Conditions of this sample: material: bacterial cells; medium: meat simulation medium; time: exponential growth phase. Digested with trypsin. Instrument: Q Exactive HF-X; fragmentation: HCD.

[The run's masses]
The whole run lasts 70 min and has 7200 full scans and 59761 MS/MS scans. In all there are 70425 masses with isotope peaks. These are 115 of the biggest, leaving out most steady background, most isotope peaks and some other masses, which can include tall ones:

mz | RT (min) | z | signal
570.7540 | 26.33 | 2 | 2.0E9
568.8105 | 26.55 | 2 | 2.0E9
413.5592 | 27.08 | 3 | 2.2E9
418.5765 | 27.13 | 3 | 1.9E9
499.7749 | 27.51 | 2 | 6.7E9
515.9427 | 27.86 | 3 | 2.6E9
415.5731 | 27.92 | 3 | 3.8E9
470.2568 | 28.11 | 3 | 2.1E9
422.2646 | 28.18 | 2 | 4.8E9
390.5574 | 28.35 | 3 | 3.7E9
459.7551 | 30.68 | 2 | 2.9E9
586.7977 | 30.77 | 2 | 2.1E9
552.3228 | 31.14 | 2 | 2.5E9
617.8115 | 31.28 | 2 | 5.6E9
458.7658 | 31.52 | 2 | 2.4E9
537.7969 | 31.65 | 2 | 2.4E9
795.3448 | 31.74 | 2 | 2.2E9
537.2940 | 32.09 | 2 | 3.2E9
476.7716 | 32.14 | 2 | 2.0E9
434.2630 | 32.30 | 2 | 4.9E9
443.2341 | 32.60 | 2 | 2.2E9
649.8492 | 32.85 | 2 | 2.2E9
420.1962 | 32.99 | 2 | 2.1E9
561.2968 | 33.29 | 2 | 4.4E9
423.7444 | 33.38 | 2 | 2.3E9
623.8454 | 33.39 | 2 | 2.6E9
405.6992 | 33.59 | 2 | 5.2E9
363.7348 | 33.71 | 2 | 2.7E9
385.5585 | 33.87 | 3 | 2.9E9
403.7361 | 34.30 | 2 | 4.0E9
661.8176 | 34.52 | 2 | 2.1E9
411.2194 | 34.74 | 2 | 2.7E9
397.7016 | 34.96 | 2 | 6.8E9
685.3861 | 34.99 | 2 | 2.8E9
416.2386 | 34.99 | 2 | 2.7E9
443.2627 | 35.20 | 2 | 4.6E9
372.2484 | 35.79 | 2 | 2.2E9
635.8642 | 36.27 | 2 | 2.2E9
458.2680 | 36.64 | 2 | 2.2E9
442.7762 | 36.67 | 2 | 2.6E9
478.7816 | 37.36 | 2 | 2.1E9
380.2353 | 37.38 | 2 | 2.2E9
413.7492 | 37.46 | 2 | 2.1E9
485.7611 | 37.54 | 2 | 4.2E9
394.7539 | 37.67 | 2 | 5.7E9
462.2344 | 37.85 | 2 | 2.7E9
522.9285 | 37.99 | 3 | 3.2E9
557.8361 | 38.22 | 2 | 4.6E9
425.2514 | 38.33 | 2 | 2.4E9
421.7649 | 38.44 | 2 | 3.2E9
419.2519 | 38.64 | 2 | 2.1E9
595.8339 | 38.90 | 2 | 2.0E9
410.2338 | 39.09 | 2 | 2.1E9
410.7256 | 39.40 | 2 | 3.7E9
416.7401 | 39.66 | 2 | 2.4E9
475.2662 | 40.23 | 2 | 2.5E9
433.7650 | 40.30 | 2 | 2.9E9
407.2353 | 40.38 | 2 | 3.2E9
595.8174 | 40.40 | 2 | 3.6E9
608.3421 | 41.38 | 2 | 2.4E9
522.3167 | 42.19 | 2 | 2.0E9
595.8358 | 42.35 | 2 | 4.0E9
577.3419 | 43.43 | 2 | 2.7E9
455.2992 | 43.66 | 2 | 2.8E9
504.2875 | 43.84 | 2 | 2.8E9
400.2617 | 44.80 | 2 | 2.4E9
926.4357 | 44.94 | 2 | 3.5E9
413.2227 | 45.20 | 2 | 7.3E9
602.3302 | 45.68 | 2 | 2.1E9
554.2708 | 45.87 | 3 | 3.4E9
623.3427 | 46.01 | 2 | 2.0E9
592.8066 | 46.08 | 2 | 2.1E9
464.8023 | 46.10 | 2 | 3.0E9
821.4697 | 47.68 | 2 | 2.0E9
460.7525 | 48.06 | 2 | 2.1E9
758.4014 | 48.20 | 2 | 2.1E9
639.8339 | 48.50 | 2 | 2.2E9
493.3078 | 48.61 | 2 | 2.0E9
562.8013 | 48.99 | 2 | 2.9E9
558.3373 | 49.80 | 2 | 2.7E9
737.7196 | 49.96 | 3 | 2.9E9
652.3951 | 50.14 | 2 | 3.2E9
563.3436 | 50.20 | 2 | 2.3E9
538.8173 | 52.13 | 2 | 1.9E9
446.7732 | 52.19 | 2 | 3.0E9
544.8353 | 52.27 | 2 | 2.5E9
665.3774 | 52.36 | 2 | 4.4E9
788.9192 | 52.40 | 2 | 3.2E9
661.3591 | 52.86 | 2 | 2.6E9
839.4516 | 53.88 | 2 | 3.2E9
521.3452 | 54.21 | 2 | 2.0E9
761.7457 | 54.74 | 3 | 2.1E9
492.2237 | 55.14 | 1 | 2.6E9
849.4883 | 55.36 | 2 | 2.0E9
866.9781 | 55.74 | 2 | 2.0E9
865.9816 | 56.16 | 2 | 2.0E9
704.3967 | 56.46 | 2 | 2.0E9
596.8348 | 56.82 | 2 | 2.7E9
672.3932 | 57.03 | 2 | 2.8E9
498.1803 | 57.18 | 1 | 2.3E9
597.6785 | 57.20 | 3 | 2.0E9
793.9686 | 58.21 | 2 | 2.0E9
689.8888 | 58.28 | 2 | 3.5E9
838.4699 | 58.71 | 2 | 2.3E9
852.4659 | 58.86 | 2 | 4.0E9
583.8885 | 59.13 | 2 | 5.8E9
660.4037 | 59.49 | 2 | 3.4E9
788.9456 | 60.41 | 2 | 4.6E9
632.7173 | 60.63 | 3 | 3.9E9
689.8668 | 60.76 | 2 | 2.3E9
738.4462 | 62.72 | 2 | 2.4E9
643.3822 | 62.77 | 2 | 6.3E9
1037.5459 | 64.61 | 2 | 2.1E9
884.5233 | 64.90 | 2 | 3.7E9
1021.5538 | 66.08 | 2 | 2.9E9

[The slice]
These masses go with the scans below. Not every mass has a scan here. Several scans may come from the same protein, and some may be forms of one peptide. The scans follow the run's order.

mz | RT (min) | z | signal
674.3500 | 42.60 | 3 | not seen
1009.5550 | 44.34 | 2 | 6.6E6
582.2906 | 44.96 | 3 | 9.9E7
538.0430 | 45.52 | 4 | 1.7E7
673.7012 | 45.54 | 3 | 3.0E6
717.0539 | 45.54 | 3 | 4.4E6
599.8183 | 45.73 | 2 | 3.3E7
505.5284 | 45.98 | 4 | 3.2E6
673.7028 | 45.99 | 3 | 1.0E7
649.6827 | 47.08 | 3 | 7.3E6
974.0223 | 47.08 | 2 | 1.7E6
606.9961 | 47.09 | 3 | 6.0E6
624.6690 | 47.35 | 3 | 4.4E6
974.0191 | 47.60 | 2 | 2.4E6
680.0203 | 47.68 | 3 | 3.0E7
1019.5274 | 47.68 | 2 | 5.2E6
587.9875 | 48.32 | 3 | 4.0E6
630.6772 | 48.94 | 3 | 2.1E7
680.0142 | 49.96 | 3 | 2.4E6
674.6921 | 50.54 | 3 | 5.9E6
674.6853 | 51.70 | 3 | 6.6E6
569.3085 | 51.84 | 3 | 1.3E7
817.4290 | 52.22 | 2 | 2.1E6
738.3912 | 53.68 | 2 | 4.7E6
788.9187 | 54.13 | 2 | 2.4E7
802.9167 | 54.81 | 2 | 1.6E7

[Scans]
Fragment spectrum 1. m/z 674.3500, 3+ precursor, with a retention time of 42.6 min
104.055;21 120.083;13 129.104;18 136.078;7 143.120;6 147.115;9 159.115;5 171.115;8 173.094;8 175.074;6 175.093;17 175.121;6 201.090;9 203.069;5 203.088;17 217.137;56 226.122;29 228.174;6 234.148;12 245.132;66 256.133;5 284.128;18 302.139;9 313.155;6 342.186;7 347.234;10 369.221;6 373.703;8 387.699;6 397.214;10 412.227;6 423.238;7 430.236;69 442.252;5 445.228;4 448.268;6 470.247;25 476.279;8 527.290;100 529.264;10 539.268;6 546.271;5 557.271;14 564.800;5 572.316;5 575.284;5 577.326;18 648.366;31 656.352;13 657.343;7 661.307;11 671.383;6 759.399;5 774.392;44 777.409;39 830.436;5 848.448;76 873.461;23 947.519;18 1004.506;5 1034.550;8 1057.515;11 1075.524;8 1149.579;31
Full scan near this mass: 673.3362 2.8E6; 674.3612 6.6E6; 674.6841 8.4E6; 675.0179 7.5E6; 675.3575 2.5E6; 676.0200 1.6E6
Sequences that fit:
- MANKTDLVNSVAEATELSK - very likely, 90%
From: HU family DNA-binding protein (hbs, A0A1D2JWY2)
Fragment ions:
ion	m/z
y1	147.115
y2	234.148
y3	347.234
y4	476.279
y5	577.326
y6	648.366
y7	777.409
y8	848.448
y9	947.519
y10	1034.550
b2	203.088
b4	445.228
b6	661.307
b7	774.392
b7^2	387.699
b8	873.461
y1-18	129.104
y7-18	759.399
y8-18	830.436
b10-17	1057.515
b10-17^2	529.264
a2	175.093
EAT-18 internal	284.128
EAT internal	302.139
Imm-M	104.055

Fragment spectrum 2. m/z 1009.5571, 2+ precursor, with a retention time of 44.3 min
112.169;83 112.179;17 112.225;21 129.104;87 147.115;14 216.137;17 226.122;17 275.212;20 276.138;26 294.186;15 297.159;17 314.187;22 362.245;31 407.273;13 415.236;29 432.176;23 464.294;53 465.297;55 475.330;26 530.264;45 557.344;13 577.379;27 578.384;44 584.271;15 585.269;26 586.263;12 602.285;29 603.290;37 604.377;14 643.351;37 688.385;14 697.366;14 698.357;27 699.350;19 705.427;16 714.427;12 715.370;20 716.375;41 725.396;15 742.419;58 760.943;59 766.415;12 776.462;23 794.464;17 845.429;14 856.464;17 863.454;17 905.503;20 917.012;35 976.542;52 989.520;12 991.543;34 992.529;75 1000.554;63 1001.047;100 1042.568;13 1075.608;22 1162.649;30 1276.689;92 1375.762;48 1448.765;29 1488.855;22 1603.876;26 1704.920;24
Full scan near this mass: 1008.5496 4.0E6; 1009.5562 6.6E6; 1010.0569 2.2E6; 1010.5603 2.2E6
Sequences that fit:
- ANKTDLVNSVAEATELSKK - near certain, 99%
From: HU family DNA-binding protein (hbs, A0A1D2JWY2)
Fragment ions:
ion	m/z
y1	147.115
y2	275.212
y3	362.245
y4	475.330
y5	604.377
y6	705.427
y7	776.462
y8	905.503
y9	976.542
y10	1075.608
y11	1162.649
y12	1276.689
y13	1375.762
y13^2	688.385
y14	1488.855
y15	1603.876
y16	1704.920
y17^2	917.012
b3	314.187
b4	415.236
b5	530.264
b6	643.351
b7	742.419
b8	856.464
b10	1042.568
y1-18	129.104
b3-17	297.159
b7-17	725.396
b17-18^2	863.454
a7	714.427
precursor-18^2	1000.554
precursor-17^2	1001.047
SK internal	216.137

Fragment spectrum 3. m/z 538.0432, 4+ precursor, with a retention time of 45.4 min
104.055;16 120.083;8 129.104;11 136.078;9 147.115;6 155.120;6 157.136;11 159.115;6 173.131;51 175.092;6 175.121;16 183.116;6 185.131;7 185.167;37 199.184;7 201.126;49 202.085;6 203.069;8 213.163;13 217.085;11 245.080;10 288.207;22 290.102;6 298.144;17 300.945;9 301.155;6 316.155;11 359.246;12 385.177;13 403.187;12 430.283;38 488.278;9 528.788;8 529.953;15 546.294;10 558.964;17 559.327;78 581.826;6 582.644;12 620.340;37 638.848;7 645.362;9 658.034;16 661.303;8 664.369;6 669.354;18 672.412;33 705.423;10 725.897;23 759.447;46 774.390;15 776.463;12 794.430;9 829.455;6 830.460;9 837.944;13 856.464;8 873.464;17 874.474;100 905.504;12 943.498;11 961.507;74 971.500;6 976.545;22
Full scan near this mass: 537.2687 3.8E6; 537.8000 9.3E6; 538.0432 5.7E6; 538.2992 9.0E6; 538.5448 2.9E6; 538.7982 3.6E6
Compared with scan 1, this peptide measures about 128.12 Da heavier. The peaks in common include scan 1's b6, b7, b8 and y1. Moved by the same mass: that scan's y6 to 776.463 (y7 here), y7 to 905.504 (y8 here), y8 to 976.545 (y9 here).
Sequences that fit:
- MANKTDLVNSVAEATELSKK - very likely, 90%
From: HU family DNA-binding protein (hbs, A0A1D2JWY2)
Fragment ions:
ion	m/z
y1	147.115
y4^3	159.115
y6	705.423
y7	776.463
y8	905.504
y9	976.545
y11^2	581.826
y12^2	638.848
b6	661.303
b7	774.390
b8	873.464
y1-18	129.104
a2	175.092
Imm-M	104.055
Another precursor seems to contribute: LSDSLEAALR, charge 2, m/z 537.80; its peaks: y1 175.121, b2 201.126, y2 288.207, b3 316.155, y3 359.246, b4 403.187, y4 430.283, y5 559.327, y6 672.412, y7 759.447, y8 874.474, y9 961.507

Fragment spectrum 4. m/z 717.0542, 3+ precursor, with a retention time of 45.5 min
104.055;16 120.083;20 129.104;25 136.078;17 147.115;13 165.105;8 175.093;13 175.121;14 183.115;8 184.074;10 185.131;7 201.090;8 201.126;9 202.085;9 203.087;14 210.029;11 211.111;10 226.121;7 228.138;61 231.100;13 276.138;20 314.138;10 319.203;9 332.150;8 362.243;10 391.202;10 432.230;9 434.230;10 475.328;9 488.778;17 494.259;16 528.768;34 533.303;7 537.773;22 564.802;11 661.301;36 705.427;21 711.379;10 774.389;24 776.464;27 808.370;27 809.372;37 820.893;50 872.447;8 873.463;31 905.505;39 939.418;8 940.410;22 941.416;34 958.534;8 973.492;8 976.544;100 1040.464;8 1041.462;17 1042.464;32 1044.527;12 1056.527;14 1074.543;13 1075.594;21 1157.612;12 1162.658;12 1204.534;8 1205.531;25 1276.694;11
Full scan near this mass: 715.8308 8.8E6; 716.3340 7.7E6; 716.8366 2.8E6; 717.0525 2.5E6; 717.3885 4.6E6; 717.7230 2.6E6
Same neutral mass as scan 3, in a different charge state and at about the same time. Recurring here: that scan's b6, b7, b8, y1, y6, y7, y8 and y9.
Sequences that fit:
- MANKTDLVNSVAEATELSKK - near certain, 99%
From: HU family DNA-binding protein (hbs, A0A1D2JWY2)
Fragment ions:
ion	m/z
y1	147.115
y3	362.243
y4	475.328
y6	705.427
y7	776.464
y8	905.505
y9	976.544
y9^2	488.778
y10	1075.594
y11	1162.658
y12	1276.694
b2	203.087
b6	661.301
b7	774.389
b8	873.463
b9^2	494.259
b10	1074.543
b10^2	537.773
y1-18	129.104
y9-18	958.534
b10-18	1056.527
b10-18^2	528.768
a2	175.093
precursor-17^3	711.379
LS-18 internal	183.115
NS-18 internal	184.074
AE internal	201.090
LS internal	201.126
NS internal	202.085
TE internal	231.100
Imm-M	104.055
Another precursor seems to contribute: LNYTMFGGDQER, charge 2, m/z 715.83; its peaks: y1 175.121, b2 228.138, b3 391.202, y7 808.370, y8 939.418, y9 1040.464

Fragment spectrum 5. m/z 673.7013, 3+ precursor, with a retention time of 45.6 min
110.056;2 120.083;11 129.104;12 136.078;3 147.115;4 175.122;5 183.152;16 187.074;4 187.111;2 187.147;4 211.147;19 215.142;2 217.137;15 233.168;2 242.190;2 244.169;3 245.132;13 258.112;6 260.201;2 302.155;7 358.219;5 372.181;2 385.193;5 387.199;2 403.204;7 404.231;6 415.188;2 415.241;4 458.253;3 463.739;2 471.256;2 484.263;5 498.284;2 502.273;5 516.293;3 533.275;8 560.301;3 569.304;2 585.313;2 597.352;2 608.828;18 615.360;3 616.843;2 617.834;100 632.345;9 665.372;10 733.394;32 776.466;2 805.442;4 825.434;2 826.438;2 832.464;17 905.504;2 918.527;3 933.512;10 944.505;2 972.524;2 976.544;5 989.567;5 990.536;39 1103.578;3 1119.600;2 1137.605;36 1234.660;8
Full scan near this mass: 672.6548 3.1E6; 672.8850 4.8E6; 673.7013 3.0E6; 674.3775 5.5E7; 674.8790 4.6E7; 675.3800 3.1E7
Sequences that fit:
- AN[Deamidated]KTDLVNSVAEATELSKK - toss-up, 45%
- ANKTDLVN[Deamidated]SVAEATELSKK - long shot, 20%
- none of these - long shot, 35%
The site of the modification is ambiguous.
From: HU family DNA-binding protein (hbs, A0A1D2JWY2), if the peptide is right
Fragment ions, assuming the first:
ion	m/z
y1	147.115
y7	776.466
y8	905.504
y9	976.544
b2	187.074
y1-18	129.104
b9-18^2	463.739

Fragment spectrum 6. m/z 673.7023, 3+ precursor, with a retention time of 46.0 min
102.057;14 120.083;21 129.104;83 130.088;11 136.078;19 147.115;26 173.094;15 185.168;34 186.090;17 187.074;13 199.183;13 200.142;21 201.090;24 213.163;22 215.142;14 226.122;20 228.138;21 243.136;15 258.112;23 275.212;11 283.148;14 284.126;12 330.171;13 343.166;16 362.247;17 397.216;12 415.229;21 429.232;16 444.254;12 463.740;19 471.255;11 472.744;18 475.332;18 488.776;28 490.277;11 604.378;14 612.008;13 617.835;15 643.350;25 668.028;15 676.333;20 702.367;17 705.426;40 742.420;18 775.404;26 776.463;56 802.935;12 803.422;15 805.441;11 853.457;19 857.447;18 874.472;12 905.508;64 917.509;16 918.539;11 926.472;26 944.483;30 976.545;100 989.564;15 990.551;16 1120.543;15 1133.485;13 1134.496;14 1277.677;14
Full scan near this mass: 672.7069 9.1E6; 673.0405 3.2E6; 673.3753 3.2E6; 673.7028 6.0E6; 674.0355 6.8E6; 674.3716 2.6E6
Against scan 2, the neutral mass is about 0.99 Da heavier. The peaks in common include scan 2's y2, y3, y4, y5, y6, y7, y8 and y9. Shifted by that mass, divided by the ion's charge: scan 2's b8 to 857.447, y12 to 1277.677, y17^2 to 917.509.
Sequences that fit:
- ANKTDLVN[Deamidated]SVAEATELSKK - near certain, 99%
From: HU family DNA-binding protein (hbs, A0A1D2JWY2)
Fragment ions:
ion	m/z
y1	147.115
y2	275.212
y3	362.247
y4	475.332
y5	604.378
y6	705.426
y7	776.463
y8	905.508
y9	976.545
y9^2	488.776
y12	1277.677
y15^2	802.935
y16^2	853.457
y17^2	917.509
y17^3	612.008
b2	186.090
b6	643.350
b7	742.420
b8	857.447
b8^2	429.232
b9	944.483
b9^2	472.744
y1-18	129.104
y1-17	130.088
y8-18^2	444.254
b9-18	926.472
b9-18^2	463.740
precursor-17^3	668.028
AT internal	173.094
LV-28 internal	185.168
AE internal	201.090
LV internal	213.163
EL-28 internal	215.142
EL internal	243.136
TDL internal	330.171
Imm-E	102.057

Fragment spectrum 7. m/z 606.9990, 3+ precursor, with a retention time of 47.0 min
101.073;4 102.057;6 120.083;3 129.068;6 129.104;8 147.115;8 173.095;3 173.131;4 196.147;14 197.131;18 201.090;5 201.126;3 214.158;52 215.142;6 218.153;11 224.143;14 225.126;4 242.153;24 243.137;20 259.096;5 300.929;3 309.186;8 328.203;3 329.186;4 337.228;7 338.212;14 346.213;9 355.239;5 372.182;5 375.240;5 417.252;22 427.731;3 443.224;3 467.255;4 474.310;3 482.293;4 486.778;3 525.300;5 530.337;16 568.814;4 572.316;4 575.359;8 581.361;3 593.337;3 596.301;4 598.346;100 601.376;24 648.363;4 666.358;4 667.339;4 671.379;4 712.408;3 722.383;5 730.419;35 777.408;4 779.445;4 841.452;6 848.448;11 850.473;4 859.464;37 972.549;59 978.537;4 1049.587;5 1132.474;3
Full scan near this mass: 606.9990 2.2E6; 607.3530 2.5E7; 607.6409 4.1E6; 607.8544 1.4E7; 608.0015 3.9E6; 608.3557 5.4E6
Relative to scan 1, this peptide measures about 202.05 Da lighter. Shared peaks include scan 1's y1, y6, y7 and y8.
Sequences that fit:
- NKTDLVNSVAEATELSK - toss-up, 60%
- none of these - toss-up, 40%
From: HU family DNA-binding protein (hbs, A0A1D2JWY2), if the peptide is right
Fragment ions:
ion	m/z
y1	147.115
y6	648.363
y7	777.408
y8	848.448
b5	572.316
b6	671.379
y1-18	129.104
b8-18^2	427.731
Imm-E	102.057

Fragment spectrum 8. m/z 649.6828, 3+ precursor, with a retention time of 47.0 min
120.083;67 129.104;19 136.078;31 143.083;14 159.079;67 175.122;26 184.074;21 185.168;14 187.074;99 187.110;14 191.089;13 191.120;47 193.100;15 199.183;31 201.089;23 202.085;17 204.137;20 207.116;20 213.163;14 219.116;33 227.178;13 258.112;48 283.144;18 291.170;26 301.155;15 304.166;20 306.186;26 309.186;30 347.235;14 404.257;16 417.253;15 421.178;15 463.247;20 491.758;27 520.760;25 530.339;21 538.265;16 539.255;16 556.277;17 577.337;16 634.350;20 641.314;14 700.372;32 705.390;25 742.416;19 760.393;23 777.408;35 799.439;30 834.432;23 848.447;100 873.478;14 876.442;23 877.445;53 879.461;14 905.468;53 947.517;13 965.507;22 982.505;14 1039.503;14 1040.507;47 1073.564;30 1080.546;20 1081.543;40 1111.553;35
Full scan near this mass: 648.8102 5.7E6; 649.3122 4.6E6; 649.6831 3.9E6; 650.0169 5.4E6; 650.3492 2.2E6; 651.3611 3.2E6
Sequences that fit: not identified

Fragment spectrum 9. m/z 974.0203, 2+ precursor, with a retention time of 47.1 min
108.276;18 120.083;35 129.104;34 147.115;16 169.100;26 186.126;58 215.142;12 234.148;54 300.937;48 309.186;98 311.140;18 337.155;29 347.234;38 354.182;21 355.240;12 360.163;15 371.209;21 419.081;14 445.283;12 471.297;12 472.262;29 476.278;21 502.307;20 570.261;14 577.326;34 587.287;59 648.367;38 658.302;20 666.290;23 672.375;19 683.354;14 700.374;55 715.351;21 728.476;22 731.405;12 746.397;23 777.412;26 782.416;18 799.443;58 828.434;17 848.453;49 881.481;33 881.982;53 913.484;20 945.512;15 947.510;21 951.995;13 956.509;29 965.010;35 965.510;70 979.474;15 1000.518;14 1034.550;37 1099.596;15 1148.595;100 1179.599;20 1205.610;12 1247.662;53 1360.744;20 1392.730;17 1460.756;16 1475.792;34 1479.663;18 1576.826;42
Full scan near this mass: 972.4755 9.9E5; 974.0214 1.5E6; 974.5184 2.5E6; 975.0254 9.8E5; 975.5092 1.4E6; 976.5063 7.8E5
Relative to scan 1, this peptide measures about 74.00 Da lighter. Recurring here: scan 1's y3, y4, y5, y6, y7, y8, y9 and y10. Shifted by that mass: scan 1's b7 to 700.374 (b6 here), b8 to 799.443 (b7 here).
Sequences that fit:
- [Carbamidomethyl]-ANKTDLVNSVAEATELSK - likely, 65%
- ANK[Carbamidomethyl]TDLVNSVAEATELSK - long shot, 25%
The site of the modification is ambiguous.
From: HU family DNA-binding protein (hbs, A0A1D2JWY2)
Fragment ions, assuming the first:
ion	m/z
y1	147.115
y2	234.148
y3	347.234
y4	476.278
y5	577.326
y6	648.367
y7	777.412
y8	848.453
y9	947.510
y10	1034.550
y11	1148.595
y12	1247.662
y13	1360.744
y14	1475.792
y15	1576.826
b3	371.209
b4	472.262
b5	587.287
b6	700.374
b7	799.443
b8	913.484
b9	1000.518
b10	1099.596
y1-18	129.104
b3-17	354.182
b5-17	570.261
b6-17	683.354
b7-17	782.416
a6	672.375
precursor-18^2	965.010
precursor-17^2	965.510

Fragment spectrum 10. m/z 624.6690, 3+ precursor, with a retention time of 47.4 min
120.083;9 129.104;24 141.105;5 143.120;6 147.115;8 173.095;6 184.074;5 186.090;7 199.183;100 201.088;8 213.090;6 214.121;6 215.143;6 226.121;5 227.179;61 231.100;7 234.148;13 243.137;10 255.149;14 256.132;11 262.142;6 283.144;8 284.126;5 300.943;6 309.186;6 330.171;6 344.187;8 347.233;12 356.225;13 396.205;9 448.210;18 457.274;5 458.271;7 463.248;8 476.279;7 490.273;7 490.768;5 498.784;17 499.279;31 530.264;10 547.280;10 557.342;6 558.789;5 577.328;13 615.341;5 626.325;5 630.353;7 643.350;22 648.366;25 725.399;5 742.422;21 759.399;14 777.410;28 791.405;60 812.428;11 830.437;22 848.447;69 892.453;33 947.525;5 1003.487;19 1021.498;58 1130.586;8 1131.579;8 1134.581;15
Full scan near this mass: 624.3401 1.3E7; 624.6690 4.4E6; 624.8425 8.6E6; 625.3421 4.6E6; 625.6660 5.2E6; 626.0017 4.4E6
Sequences that fit: unassigned

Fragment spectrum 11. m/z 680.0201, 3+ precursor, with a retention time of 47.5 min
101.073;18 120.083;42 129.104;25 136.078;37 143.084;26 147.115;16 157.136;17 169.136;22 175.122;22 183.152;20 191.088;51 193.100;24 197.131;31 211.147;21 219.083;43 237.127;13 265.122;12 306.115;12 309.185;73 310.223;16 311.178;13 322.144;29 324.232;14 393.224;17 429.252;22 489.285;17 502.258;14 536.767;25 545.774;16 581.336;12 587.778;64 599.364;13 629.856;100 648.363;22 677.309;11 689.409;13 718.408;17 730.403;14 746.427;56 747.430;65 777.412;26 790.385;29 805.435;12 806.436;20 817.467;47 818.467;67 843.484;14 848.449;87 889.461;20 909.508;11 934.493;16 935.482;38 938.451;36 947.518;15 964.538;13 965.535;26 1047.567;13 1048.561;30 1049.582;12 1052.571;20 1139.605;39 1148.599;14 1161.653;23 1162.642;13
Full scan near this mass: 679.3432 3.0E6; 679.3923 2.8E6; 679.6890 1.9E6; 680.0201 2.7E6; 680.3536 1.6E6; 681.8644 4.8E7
Sequences that fit:
- M[Oxidation]ANKTDLVNSVAEATELSK as its M+1 isotope - very likely, 90%
From: HU family DNA-binding protein (hbs, A0A1D2JWY2)
Fragment ions:
ion	m/z
y1	147.115
y6	648.363
y7	777.412
y8	848.449
y9	947.518
y11	1148.599
b2	219.083
b6	677.309
b7	790.385
b8	889.461
b9^2	502.258
b10^2	545.774
y1-18	129.104
b10-18^2	536.767
a2	191.088

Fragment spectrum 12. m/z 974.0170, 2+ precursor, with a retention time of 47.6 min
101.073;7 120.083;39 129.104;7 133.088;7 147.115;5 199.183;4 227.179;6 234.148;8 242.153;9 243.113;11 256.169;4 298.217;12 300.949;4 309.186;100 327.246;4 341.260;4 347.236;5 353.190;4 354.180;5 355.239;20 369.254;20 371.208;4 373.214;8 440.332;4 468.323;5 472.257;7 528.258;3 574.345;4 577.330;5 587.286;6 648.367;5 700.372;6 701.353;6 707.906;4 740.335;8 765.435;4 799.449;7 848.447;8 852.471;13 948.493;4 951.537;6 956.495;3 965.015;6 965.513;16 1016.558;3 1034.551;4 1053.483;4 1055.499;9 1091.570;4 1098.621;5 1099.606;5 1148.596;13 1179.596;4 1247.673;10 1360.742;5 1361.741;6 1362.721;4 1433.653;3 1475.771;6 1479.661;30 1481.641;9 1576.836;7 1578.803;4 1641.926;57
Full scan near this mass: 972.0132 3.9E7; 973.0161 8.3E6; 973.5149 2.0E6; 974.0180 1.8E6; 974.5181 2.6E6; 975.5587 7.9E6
Against scan 1, this peptide measures about 74.01 Da lighter. Shared peaks include that scan's y1, y2, y3, y5, y6, y8 and y10. Shifted by that mass: scan 1's b6 to 587.286 (b5 here), b7 to 700.372 (b6 here), b8 to 799.449 (b7 here).
Sequences that fit:
- [Carbamidomethyl]-ANKTDLVNSVAEATELSK - likely, 70%
- none of these - long shot, 30%
From: HU family DNA-binding protein (hbs, A0A1D2JWY2), if the peptide is right
Fragment ions:
ion	m/z
y1	147.115
y2	234.148
y3	347.236
y5	577.330
y6	648.367
y8	848.447
y10	1034.551
y11	1148.596
y12	1247.673
y13	1360.742
y14	1475.771
y15	1576.836
b2	243.113
b3	371.208
b4	472.257
b5	587.286
b6	700.372
b7	799.449
y1-18	129.104
b3-17	354.180
a1	101.073
precursor-18^2	965.015
precursor-17^2	965.513
y13 iso1	1361.741

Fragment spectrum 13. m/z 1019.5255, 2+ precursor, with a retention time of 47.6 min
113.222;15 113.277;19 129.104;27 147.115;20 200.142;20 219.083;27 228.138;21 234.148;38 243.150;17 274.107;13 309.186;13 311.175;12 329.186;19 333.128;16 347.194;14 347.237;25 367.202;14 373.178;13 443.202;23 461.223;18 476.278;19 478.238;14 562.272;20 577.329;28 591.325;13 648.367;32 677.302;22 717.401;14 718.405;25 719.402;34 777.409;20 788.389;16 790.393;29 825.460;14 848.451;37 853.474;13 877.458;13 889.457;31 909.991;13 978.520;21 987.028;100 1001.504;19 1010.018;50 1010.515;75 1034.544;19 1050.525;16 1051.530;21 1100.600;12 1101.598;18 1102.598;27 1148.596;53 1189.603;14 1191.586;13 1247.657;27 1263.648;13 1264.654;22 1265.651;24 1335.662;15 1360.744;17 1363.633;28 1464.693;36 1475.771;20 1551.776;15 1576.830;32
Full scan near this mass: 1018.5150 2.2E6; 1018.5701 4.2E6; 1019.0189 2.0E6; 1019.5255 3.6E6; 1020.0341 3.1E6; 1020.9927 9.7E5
Sequences that fit:
- M[Oxidation]ANKTDLVNSVAEATELSK as its M+1 isotope - near certain, 99%
From: HU family DNA-binding protein (hbs, A0A1D2JWY2)
Fragment ions:
ion	m/z
y1	147.115
y2	234.148
y3	347.237
y4	476.278
y5	577.329
y6	648.367
y7	777.409
y8	848.451
y10	1034.544
y11	1148.596
y12	1247.657
y13	1360.744
y14	1475.771
y15	1576.830
y17^2	909.991
b2	219.083
b3	333.128
b4	461.223
b5	562.272
b6	677.302
b7	790.393
b8	889.457
b11	1189.603
y1-18	129.104
b8-64	825.460
precursor-64^2	987.028
precursor-18^2	1010.018
precursor-17^2	1010.515
NK internal	243.150
AEAT internal	373.178

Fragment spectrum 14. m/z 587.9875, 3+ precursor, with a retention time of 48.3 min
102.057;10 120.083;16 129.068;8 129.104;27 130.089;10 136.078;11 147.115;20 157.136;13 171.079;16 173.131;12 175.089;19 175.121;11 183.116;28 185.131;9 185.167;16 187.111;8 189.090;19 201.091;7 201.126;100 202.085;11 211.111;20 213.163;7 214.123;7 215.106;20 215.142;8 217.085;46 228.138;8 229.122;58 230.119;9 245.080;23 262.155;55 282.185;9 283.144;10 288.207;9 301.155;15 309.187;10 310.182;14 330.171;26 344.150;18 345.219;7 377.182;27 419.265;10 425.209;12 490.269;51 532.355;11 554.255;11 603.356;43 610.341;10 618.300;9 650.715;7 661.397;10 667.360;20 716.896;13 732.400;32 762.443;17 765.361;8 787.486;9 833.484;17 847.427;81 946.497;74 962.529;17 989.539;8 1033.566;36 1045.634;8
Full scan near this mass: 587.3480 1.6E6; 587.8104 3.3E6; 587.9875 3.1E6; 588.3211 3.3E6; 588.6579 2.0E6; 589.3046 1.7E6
Sequences that fit:
- TDLVNSVAEATELSK[Carbamidomethyl]K - likely, 75%
- none of these - long shot, 25%
From: HU family DNA-binding protein (hbs, A0A1D2JWY2), if the peptide is right
Fragment ions:
ion	m/z
y1	147.115
y3	419.265
y4	532.355
y5	661.397
y6	762.443
y7	833.484
y8	962.529
y9	1033.566
y11^2	610.341
y12^2	667.360
y13^2	716.896
b2	217.085
b3	330.171
y1-18	129.104
y1-17	130.089
a2	189.090
VNS-18 internal	283.144
VNS internal	301.155
Imm-E	102.057

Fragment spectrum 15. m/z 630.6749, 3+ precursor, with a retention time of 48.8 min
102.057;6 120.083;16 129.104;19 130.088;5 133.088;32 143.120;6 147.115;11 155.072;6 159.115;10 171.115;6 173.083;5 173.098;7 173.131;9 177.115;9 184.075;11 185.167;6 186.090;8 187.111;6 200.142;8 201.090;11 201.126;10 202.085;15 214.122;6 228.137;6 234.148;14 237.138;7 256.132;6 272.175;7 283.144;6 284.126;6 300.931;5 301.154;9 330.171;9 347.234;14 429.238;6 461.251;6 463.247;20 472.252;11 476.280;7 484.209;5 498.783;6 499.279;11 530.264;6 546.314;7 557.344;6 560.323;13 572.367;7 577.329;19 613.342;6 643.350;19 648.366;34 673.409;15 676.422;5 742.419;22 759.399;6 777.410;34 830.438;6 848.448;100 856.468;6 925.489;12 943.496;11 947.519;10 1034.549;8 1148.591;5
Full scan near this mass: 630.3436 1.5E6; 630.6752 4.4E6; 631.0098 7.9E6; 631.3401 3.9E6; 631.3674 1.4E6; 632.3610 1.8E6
Compared with scan 2, this peptide measures about 128.10 Da lighter. Recurring here: scan 2's b5, b6, b7, b8 and y1. Moved by the same mass: that scan's b3 to 186.090 (b2 here), y3 to 234.148 (y2 here), y4 to 347.234 (y3 here), y5 to 476.280 (y4 here), y6 to 577.329 (y5 here).
Sequences that fit:
- ANKTDLVNSVAEATELSK - near certain, 99%
From: HU family DNA-binding protein (hbs, A0A1D2JWY2)
Fragment ions:
ion	m/z
y1	147.115
y2	234.148
y3	347.234
y4	476.280
y5	577.329
y6	648.366
y7	777.410
y8	848.448
y9	947.519
y10	1034.549
y11	1148.591
b2	186.090
b5	530.264
b6	643.350
b7	742.419
b8	856.468
b9	943.496
b9^2	472.252
y1-18	129.104
y1-17	130.088
y7-18	759.399
y8-18	830.438
b9-18	925.489
b9-18^2	463.247
VA-28 internal	143.120
SV-28 internal	159.115
VA internal	171.115
LS-28 internal	173.131
NS-18 internal	184.075
SV internal	187.111
AE internal	201.090
LS internal	201.126
NS internal	202.085
VN internal	214.122
VNS-18 internal	283.144
VNS internal	301.154
TDL internal	330.171
TDLV internal	429.238
Imm-E	102.057

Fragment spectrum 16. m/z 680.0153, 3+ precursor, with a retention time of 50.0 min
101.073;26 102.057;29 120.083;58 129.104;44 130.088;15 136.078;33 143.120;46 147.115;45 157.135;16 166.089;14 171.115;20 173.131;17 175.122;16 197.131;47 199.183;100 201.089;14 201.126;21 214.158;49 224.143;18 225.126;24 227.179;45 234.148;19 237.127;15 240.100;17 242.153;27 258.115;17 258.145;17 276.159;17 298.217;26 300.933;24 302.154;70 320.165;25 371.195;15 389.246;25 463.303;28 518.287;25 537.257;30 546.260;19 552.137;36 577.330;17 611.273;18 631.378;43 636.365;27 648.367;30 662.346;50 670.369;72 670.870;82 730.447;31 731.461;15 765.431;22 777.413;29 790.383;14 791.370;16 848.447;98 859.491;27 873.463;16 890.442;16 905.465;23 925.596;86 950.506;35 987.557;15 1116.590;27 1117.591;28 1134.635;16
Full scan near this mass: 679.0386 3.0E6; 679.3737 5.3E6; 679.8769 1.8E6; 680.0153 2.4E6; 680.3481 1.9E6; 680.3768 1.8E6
Relative to scan 1, the neutral mass is about 17.00 Da heavier. Recurring here: scan 1's y1, y2, y5, y6, y7 and y8. Shifted by that mass: scan 1's b7 to 791.370, b8 to 890.442.
Sequences that fit:
- M[Oxidation]AN[Deamidated]KTDLVNSVAEATELSK - very likely, 85%
- none of these - long shot, 15%
From: HU family DNA-binding protein (hbs, A0A1D2JWY2)
Fragment ions:
ion	m/z
y1	147.115
y2	234.148
y5	577.330
y6	648.367
y7	777.413
y8	848.447
b7	791.370
b8	890.442
b10^2	546.260
y1-18	129.104
y1-17	130.088
b10-18^2	537.257
Imm-E	102.057

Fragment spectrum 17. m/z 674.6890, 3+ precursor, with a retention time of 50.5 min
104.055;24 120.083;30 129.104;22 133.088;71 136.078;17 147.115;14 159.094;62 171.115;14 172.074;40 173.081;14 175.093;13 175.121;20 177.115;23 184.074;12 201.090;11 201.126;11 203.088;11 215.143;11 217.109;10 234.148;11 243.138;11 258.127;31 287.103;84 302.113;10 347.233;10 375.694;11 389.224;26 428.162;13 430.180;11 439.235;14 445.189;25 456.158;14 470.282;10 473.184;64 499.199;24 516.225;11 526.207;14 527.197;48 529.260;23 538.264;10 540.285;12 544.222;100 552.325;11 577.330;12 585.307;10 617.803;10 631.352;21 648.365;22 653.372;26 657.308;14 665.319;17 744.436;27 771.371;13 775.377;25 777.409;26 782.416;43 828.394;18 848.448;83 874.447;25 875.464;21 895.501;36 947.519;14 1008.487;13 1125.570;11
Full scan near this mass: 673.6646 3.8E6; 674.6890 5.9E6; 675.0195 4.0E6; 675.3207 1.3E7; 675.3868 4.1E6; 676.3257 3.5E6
Relative to scan 1, this peptide measures about 1.02 Da heavier. Recurring here: that scan's y1, y2, y3, y5, y6, y7, y8 and y9.
Sequences that fit:
- MAN[Deamidated]KTDLVNSVAEATELSK - very likely, 85%
- none of these - long shot, 15%
From: HU family DNA-binding protein (hbs, A0A1D2JWY2)
Fragment ions:
ion	m/z
y1	147.115
y2	234.148
y3	347.233
y5	577.330
y6	648.365
y7	777.409
y8	848.448
y9	947.519
b2	203.088
b7	775.377
b8	874.447
b10^2	538.264
y1-18	129.104
b10-18^2	529.260
a2	175.093
Imm-M	104.055

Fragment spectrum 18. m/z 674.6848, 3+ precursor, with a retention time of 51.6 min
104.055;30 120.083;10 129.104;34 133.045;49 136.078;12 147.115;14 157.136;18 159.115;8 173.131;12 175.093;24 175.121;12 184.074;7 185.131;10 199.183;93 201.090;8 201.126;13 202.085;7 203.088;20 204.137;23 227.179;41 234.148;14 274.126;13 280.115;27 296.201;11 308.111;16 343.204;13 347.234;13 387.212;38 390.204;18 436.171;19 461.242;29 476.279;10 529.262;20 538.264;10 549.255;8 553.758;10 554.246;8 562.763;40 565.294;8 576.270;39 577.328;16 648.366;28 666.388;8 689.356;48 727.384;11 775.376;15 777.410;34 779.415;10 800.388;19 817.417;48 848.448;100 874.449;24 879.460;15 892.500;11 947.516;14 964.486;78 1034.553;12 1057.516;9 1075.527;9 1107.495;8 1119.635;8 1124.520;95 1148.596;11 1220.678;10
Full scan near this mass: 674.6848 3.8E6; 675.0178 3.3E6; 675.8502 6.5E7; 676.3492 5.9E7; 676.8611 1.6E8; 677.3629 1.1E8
Same precursor as scan 17. Shared peaks include scan 17's y1, y2, y3, y5, y6, y7, y8 and y9.
Sequences that fit:
- MAN[Deamidated]KTDLVNSVAEATELSK - very likely, 95%
From: HU family DNA-binding protein (hbs, A0A1D2JWY2)
Fragment ions:
ion	m/z
y1	147.115
y2	234.148
y3	347.234
y4	476.279
y5	577.328
y6	648.366
y7	777.410
y8	848.448
y9	947.516
y10	1034.553
y11	1148.596
b2	203.088
b7	775.376
b8	874.449
b10	1075.527
b10^2	538.264
y1-18	129.104
b10-18	1057.516
b10-18^2	529.262
a2	175.093
Imm-M	104.055

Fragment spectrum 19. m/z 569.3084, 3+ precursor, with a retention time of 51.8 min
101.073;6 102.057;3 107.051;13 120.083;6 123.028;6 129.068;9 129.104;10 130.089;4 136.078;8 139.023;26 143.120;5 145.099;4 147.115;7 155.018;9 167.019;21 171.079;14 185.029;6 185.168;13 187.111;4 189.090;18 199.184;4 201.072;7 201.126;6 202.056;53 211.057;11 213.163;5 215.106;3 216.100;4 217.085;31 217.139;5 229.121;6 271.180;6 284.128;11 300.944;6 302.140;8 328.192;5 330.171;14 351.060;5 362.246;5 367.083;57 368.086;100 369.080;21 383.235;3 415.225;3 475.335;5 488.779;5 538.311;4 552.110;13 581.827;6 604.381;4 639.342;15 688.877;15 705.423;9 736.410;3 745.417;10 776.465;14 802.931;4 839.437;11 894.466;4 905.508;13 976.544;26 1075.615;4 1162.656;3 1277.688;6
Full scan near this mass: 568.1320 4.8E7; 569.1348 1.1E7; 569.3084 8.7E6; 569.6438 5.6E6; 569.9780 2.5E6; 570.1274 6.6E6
Against scan 6, the neutral mass is about 313.18 Da lighter. Recurring here: that scan's y5, y6, y7, y8, y9, y9^2, y12 and y15^2. Moved by the same mass: that scan's b6 to 330.171 (b3 here).
Sequences that fit:
- TDLVN[Deamidated]SVAEATELSKK - near certain, 99%
From: HU family DNA-binding protein (hbs, A0A1D2JWY2)
Fragment ions:
ion	m/z
y1	147.115
y3	362.246
y4	475.335
y5	604.381
y6	705.423
y7	776.465
y8	905.508
y9	976.544
y9^2	488.779
y10	1075.615
y10^2	538.311
y11	1162.656
y11^2	581.827
y12	1277.688
y12^2	639.342
y13^2	688.877
y14^2	745.417
y15^2	802.931
b2	217.085
b3	330.171
y1-18	129.104
y1-17	130.089
y14-18^2	736.410
a2	189.090
VN[Deamidated]S-18 internal	284.128
VN[Deamidated]S internal	302.140
DLV internal	328.192
LVN[Deamidated]S internal	415.225
Imm-E	102.057

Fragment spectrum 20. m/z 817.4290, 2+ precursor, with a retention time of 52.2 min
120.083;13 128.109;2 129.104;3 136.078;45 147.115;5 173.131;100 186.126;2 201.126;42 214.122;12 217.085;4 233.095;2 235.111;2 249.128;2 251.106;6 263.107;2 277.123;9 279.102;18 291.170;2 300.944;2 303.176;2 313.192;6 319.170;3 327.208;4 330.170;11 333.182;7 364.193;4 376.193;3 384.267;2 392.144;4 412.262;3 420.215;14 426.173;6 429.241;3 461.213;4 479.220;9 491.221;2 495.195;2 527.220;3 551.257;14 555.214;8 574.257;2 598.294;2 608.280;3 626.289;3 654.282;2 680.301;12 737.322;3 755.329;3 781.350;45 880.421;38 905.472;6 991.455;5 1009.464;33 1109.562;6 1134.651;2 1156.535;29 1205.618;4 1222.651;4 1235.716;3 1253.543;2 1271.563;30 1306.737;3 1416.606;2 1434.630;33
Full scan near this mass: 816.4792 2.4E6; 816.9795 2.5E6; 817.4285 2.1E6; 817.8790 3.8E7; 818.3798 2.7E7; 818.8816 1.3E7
Sequences that fit: no peptide assigned

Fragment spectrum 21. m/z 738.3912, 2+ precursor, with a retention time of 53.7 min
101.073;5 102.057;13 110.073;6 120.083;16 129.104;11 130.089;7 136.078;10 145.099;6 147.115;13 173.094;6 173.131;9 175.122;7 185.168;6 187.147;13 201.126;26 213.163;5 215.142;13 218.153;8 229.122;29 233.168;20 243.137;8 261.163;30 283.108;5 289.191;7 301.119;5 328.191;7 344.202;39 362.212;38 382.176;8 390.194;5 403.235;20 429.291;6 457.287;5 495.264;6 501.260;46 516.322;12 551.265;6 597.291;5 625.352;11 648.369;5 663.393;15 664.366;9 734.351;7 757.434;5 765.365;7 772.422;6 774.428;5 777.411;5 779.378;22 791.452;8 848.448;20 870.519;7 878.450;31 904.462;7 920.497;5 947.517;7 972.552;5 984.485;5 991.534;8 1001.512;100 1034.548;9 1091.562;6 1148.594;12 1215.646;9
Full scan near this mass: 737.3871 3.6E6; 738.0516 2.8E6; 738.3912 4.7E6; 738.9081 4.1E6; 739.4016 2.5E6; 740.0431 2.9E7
Compared with scan 15, this peptide measures about 414.24 Da lighter. Shared peaks include scan 15's y1, y6, y7, y8, y9, y10 and y11. Shifted by that mass: that scan's b6 to 229.122 (b2 here), b7 to 328.191 (b3 here).
Sequences that fit:
- DLVNSVAEATELSK - near certain, 99%
From: HU family DNA-binding protein (hbs, A0A1D2JWY2)
Fragment ions:
ion	m/z
y1	147.115
y6	648.369
y7	777.411
y8	848.448
y9	947.517
y10	1034.548
y11	1148.594
b2	229.122
b3	328.191
y1-18	129.104
y1-17	130.089
a2	201.126
Imm-E	102.057

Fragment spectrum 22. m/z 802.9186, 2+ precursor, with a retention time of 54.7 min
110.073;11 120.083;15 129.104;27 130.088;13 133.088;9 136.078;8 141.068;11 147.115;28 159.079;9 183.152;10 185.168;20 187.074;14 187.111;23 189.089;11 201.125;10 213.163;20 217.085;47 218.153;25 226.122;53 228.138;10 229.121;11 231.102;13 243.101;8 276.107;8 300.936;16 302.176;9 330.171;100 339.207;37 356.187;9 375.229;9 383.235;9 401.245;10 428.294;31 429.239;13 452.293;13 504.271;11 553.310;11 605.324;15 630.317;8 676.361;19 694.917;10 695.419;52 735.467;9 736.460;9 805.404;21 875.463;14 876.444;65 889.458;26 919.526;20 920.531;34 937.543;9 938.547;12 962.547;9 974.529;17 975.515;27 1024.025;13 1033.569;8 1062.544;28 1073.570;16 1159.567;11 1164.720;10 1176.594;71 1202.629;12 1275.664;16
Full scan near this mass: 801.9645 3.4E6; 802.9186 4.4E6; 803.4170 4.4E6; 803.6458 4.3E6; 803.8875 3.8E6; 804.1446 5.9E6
Relative to scan 19, this peptide measures about 101.08 Da lighter. The peaks in common include scan 19's b2, b3 and y1. Shifted by that mass: that scan's y12 to 1176.594 (y11 here).
Sequences that fit:
- TDLVNSVAEATELS[Formyl]K - very likely, 90%
From: HU family DNA-binding protein (hbs, A0A1D2JWY2)
Fragment ions:
ion	m/z
y1	147.115
y3	375.229
y4	504.271
y5	605.324
y6	676.361
y7	805.404
y8	876.444
y9	975.515
y10	1062.544
y11	1176.594
y12	1275.664
b2	217.085
b3	330.171
b4	429.239
b6	630.317
y1-18	129.104
y1-17	130.088
y11-17	1159.567
a2	189.089
a3	302.176
a4	401.245
LV-28 internal	185.168
SV internal	187.111
DL-28 internal	201.125
LV internal	213.163
DL internal	229.121
TE internal	231.102

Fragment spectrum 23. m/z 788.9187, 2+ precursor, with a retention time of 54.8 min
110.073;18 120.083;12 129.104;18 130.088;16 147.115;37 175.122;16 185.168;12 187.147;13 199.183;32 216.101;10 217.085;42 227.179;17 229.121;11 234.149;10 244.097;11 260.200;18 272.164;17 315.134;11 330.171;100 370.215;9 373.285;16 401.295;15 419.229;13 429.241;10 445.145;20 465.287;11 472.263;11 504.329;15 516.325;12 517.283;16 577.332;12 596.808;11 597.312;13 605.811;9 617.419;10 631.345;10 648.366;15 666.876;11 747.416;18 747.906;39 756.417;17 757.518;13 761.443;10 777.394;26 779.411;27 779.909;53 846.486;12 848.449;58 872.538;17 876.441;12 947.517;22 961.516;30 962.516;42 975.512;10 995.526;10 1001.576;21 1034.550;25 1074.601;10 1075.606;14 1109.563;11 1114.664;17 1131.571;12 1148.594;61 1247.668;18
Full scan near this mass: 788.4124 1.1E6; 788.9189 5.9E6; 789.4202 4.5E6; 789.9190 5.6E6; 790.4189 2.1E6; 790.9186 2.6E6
Relative to scan 22, this peptide measures about 28.00 Da lighter. Shared peaks include that scan's b2, b3, b4 and y1. Moved by the same mass: that scan's y5 to 577.332, y6 to 648.366, y8 to 848.449, y9 to 947.517, y10 to 1034.550.
Sequences that fit:
- TDLVNSVAEATELSK - near certain, 99%
From: HU family DNA-binding protein (hbs, A0A1D2JWY2)
Fragment ions:
ion	m/z
y1	147.115
y2	234.149
y5	577.332
y6	648.366
y8	848.449
y9	947.517
y10	1034.550
y11	1148.594
y12	1247.668
b2	217.085
b3	330.171
b4	429.241
y1-18	129.104
y1-17	130.088
y6-17	631.345
y11-17	1131.571
precursor-18^2	779.909

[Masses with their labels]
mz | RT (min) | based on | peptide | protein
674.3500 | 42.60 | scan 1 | MANKTDLVNSVAEATELSK | hbs
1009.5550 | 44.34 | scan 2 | ANKTDLVNSVAEATELSKK | hbs
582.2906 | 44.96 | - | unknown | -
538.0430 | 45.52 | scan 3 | MANKTDLVNSVAEATELSKK | hbs
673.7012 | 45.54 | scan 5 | AN[Deamidated]KTDLVNSVAEATELSKK (only a guess) | hbs, if the peptide is right
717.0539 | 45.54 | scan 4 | MANKTDLVNSVAEATELSKK | hbs
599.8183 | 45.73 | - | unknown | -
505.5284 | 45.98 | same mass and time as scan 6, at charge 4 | ANKTDLVN[Deamidated]SVAEATELSKK | hbs
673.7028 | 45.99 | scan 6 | ANKTDLVN[Deamidated]SVAEATELSKK | hbs
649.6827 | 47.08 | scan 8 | unknown | -
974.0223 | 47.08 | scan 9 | [Carbamidomethyl]-ANKTDLVNSVAEATELSK (site uncertain) | hbs
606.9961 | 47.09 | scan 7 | NKTDLVNSVAEATELSK (uncertain) | hbs, if the peptide is right
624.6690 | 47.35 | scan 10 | unknown | -
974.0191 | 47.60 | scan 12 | [Carbamidomethyl]-ANKTDLVNSVAEATELSK (uncertain) | hbs, if the peptide is right
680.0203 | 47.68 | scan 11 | M[Oxidation]ANKTDLVNSVAEATELSK as its M+1 isotope | hbs
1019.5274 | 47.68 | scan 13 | M[Oxidation]ANKTDLVNSVAEATELSK as its M+1 isotope | hbs
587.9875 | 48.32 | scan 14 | TDLVNSVAEATELSK[Carbamidomethyl]K (uncertain) | hbs, if the peptide is right
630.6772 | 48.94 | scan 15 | ANKTDLVNSVAEATELSK | hbs
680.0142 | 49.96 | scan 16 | M[Oxidation]AN[Deamidated]KTDLVNSVAEATELSK | hbs
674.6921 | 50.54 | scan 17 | MAN[Deamidated]KTDLVNSVAEATELSK | hbs
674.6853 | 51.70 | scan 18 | MAN[Deamidated]KTDLVNSVAEATELSK | hbs
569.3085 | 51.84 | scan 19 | TDLVN[Deamidated]SVAEATELSKK | hbs
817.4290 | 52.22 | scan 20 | unknown | -
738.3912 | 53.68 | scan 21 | DLVNSVAEATELSK | hbs
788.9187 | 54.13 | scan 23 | TDLVNSVAEATELSK | hbs
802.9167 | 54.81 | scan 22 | TDLVNSVAEATELS[Formyl]K | hbs

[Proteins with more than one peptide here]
- Scans 1, 2, 3, 4, 6, 9, 11, 13, 15, 16, 17, 18, 19, 21, 22 and 23: 7 peptides of HU family DNA-binding protein (hbs, A0A1D2JWY2). These scans cover residues 1-20 of its 91 residues. Scans 5, 7, 12 and 14 may belong here too.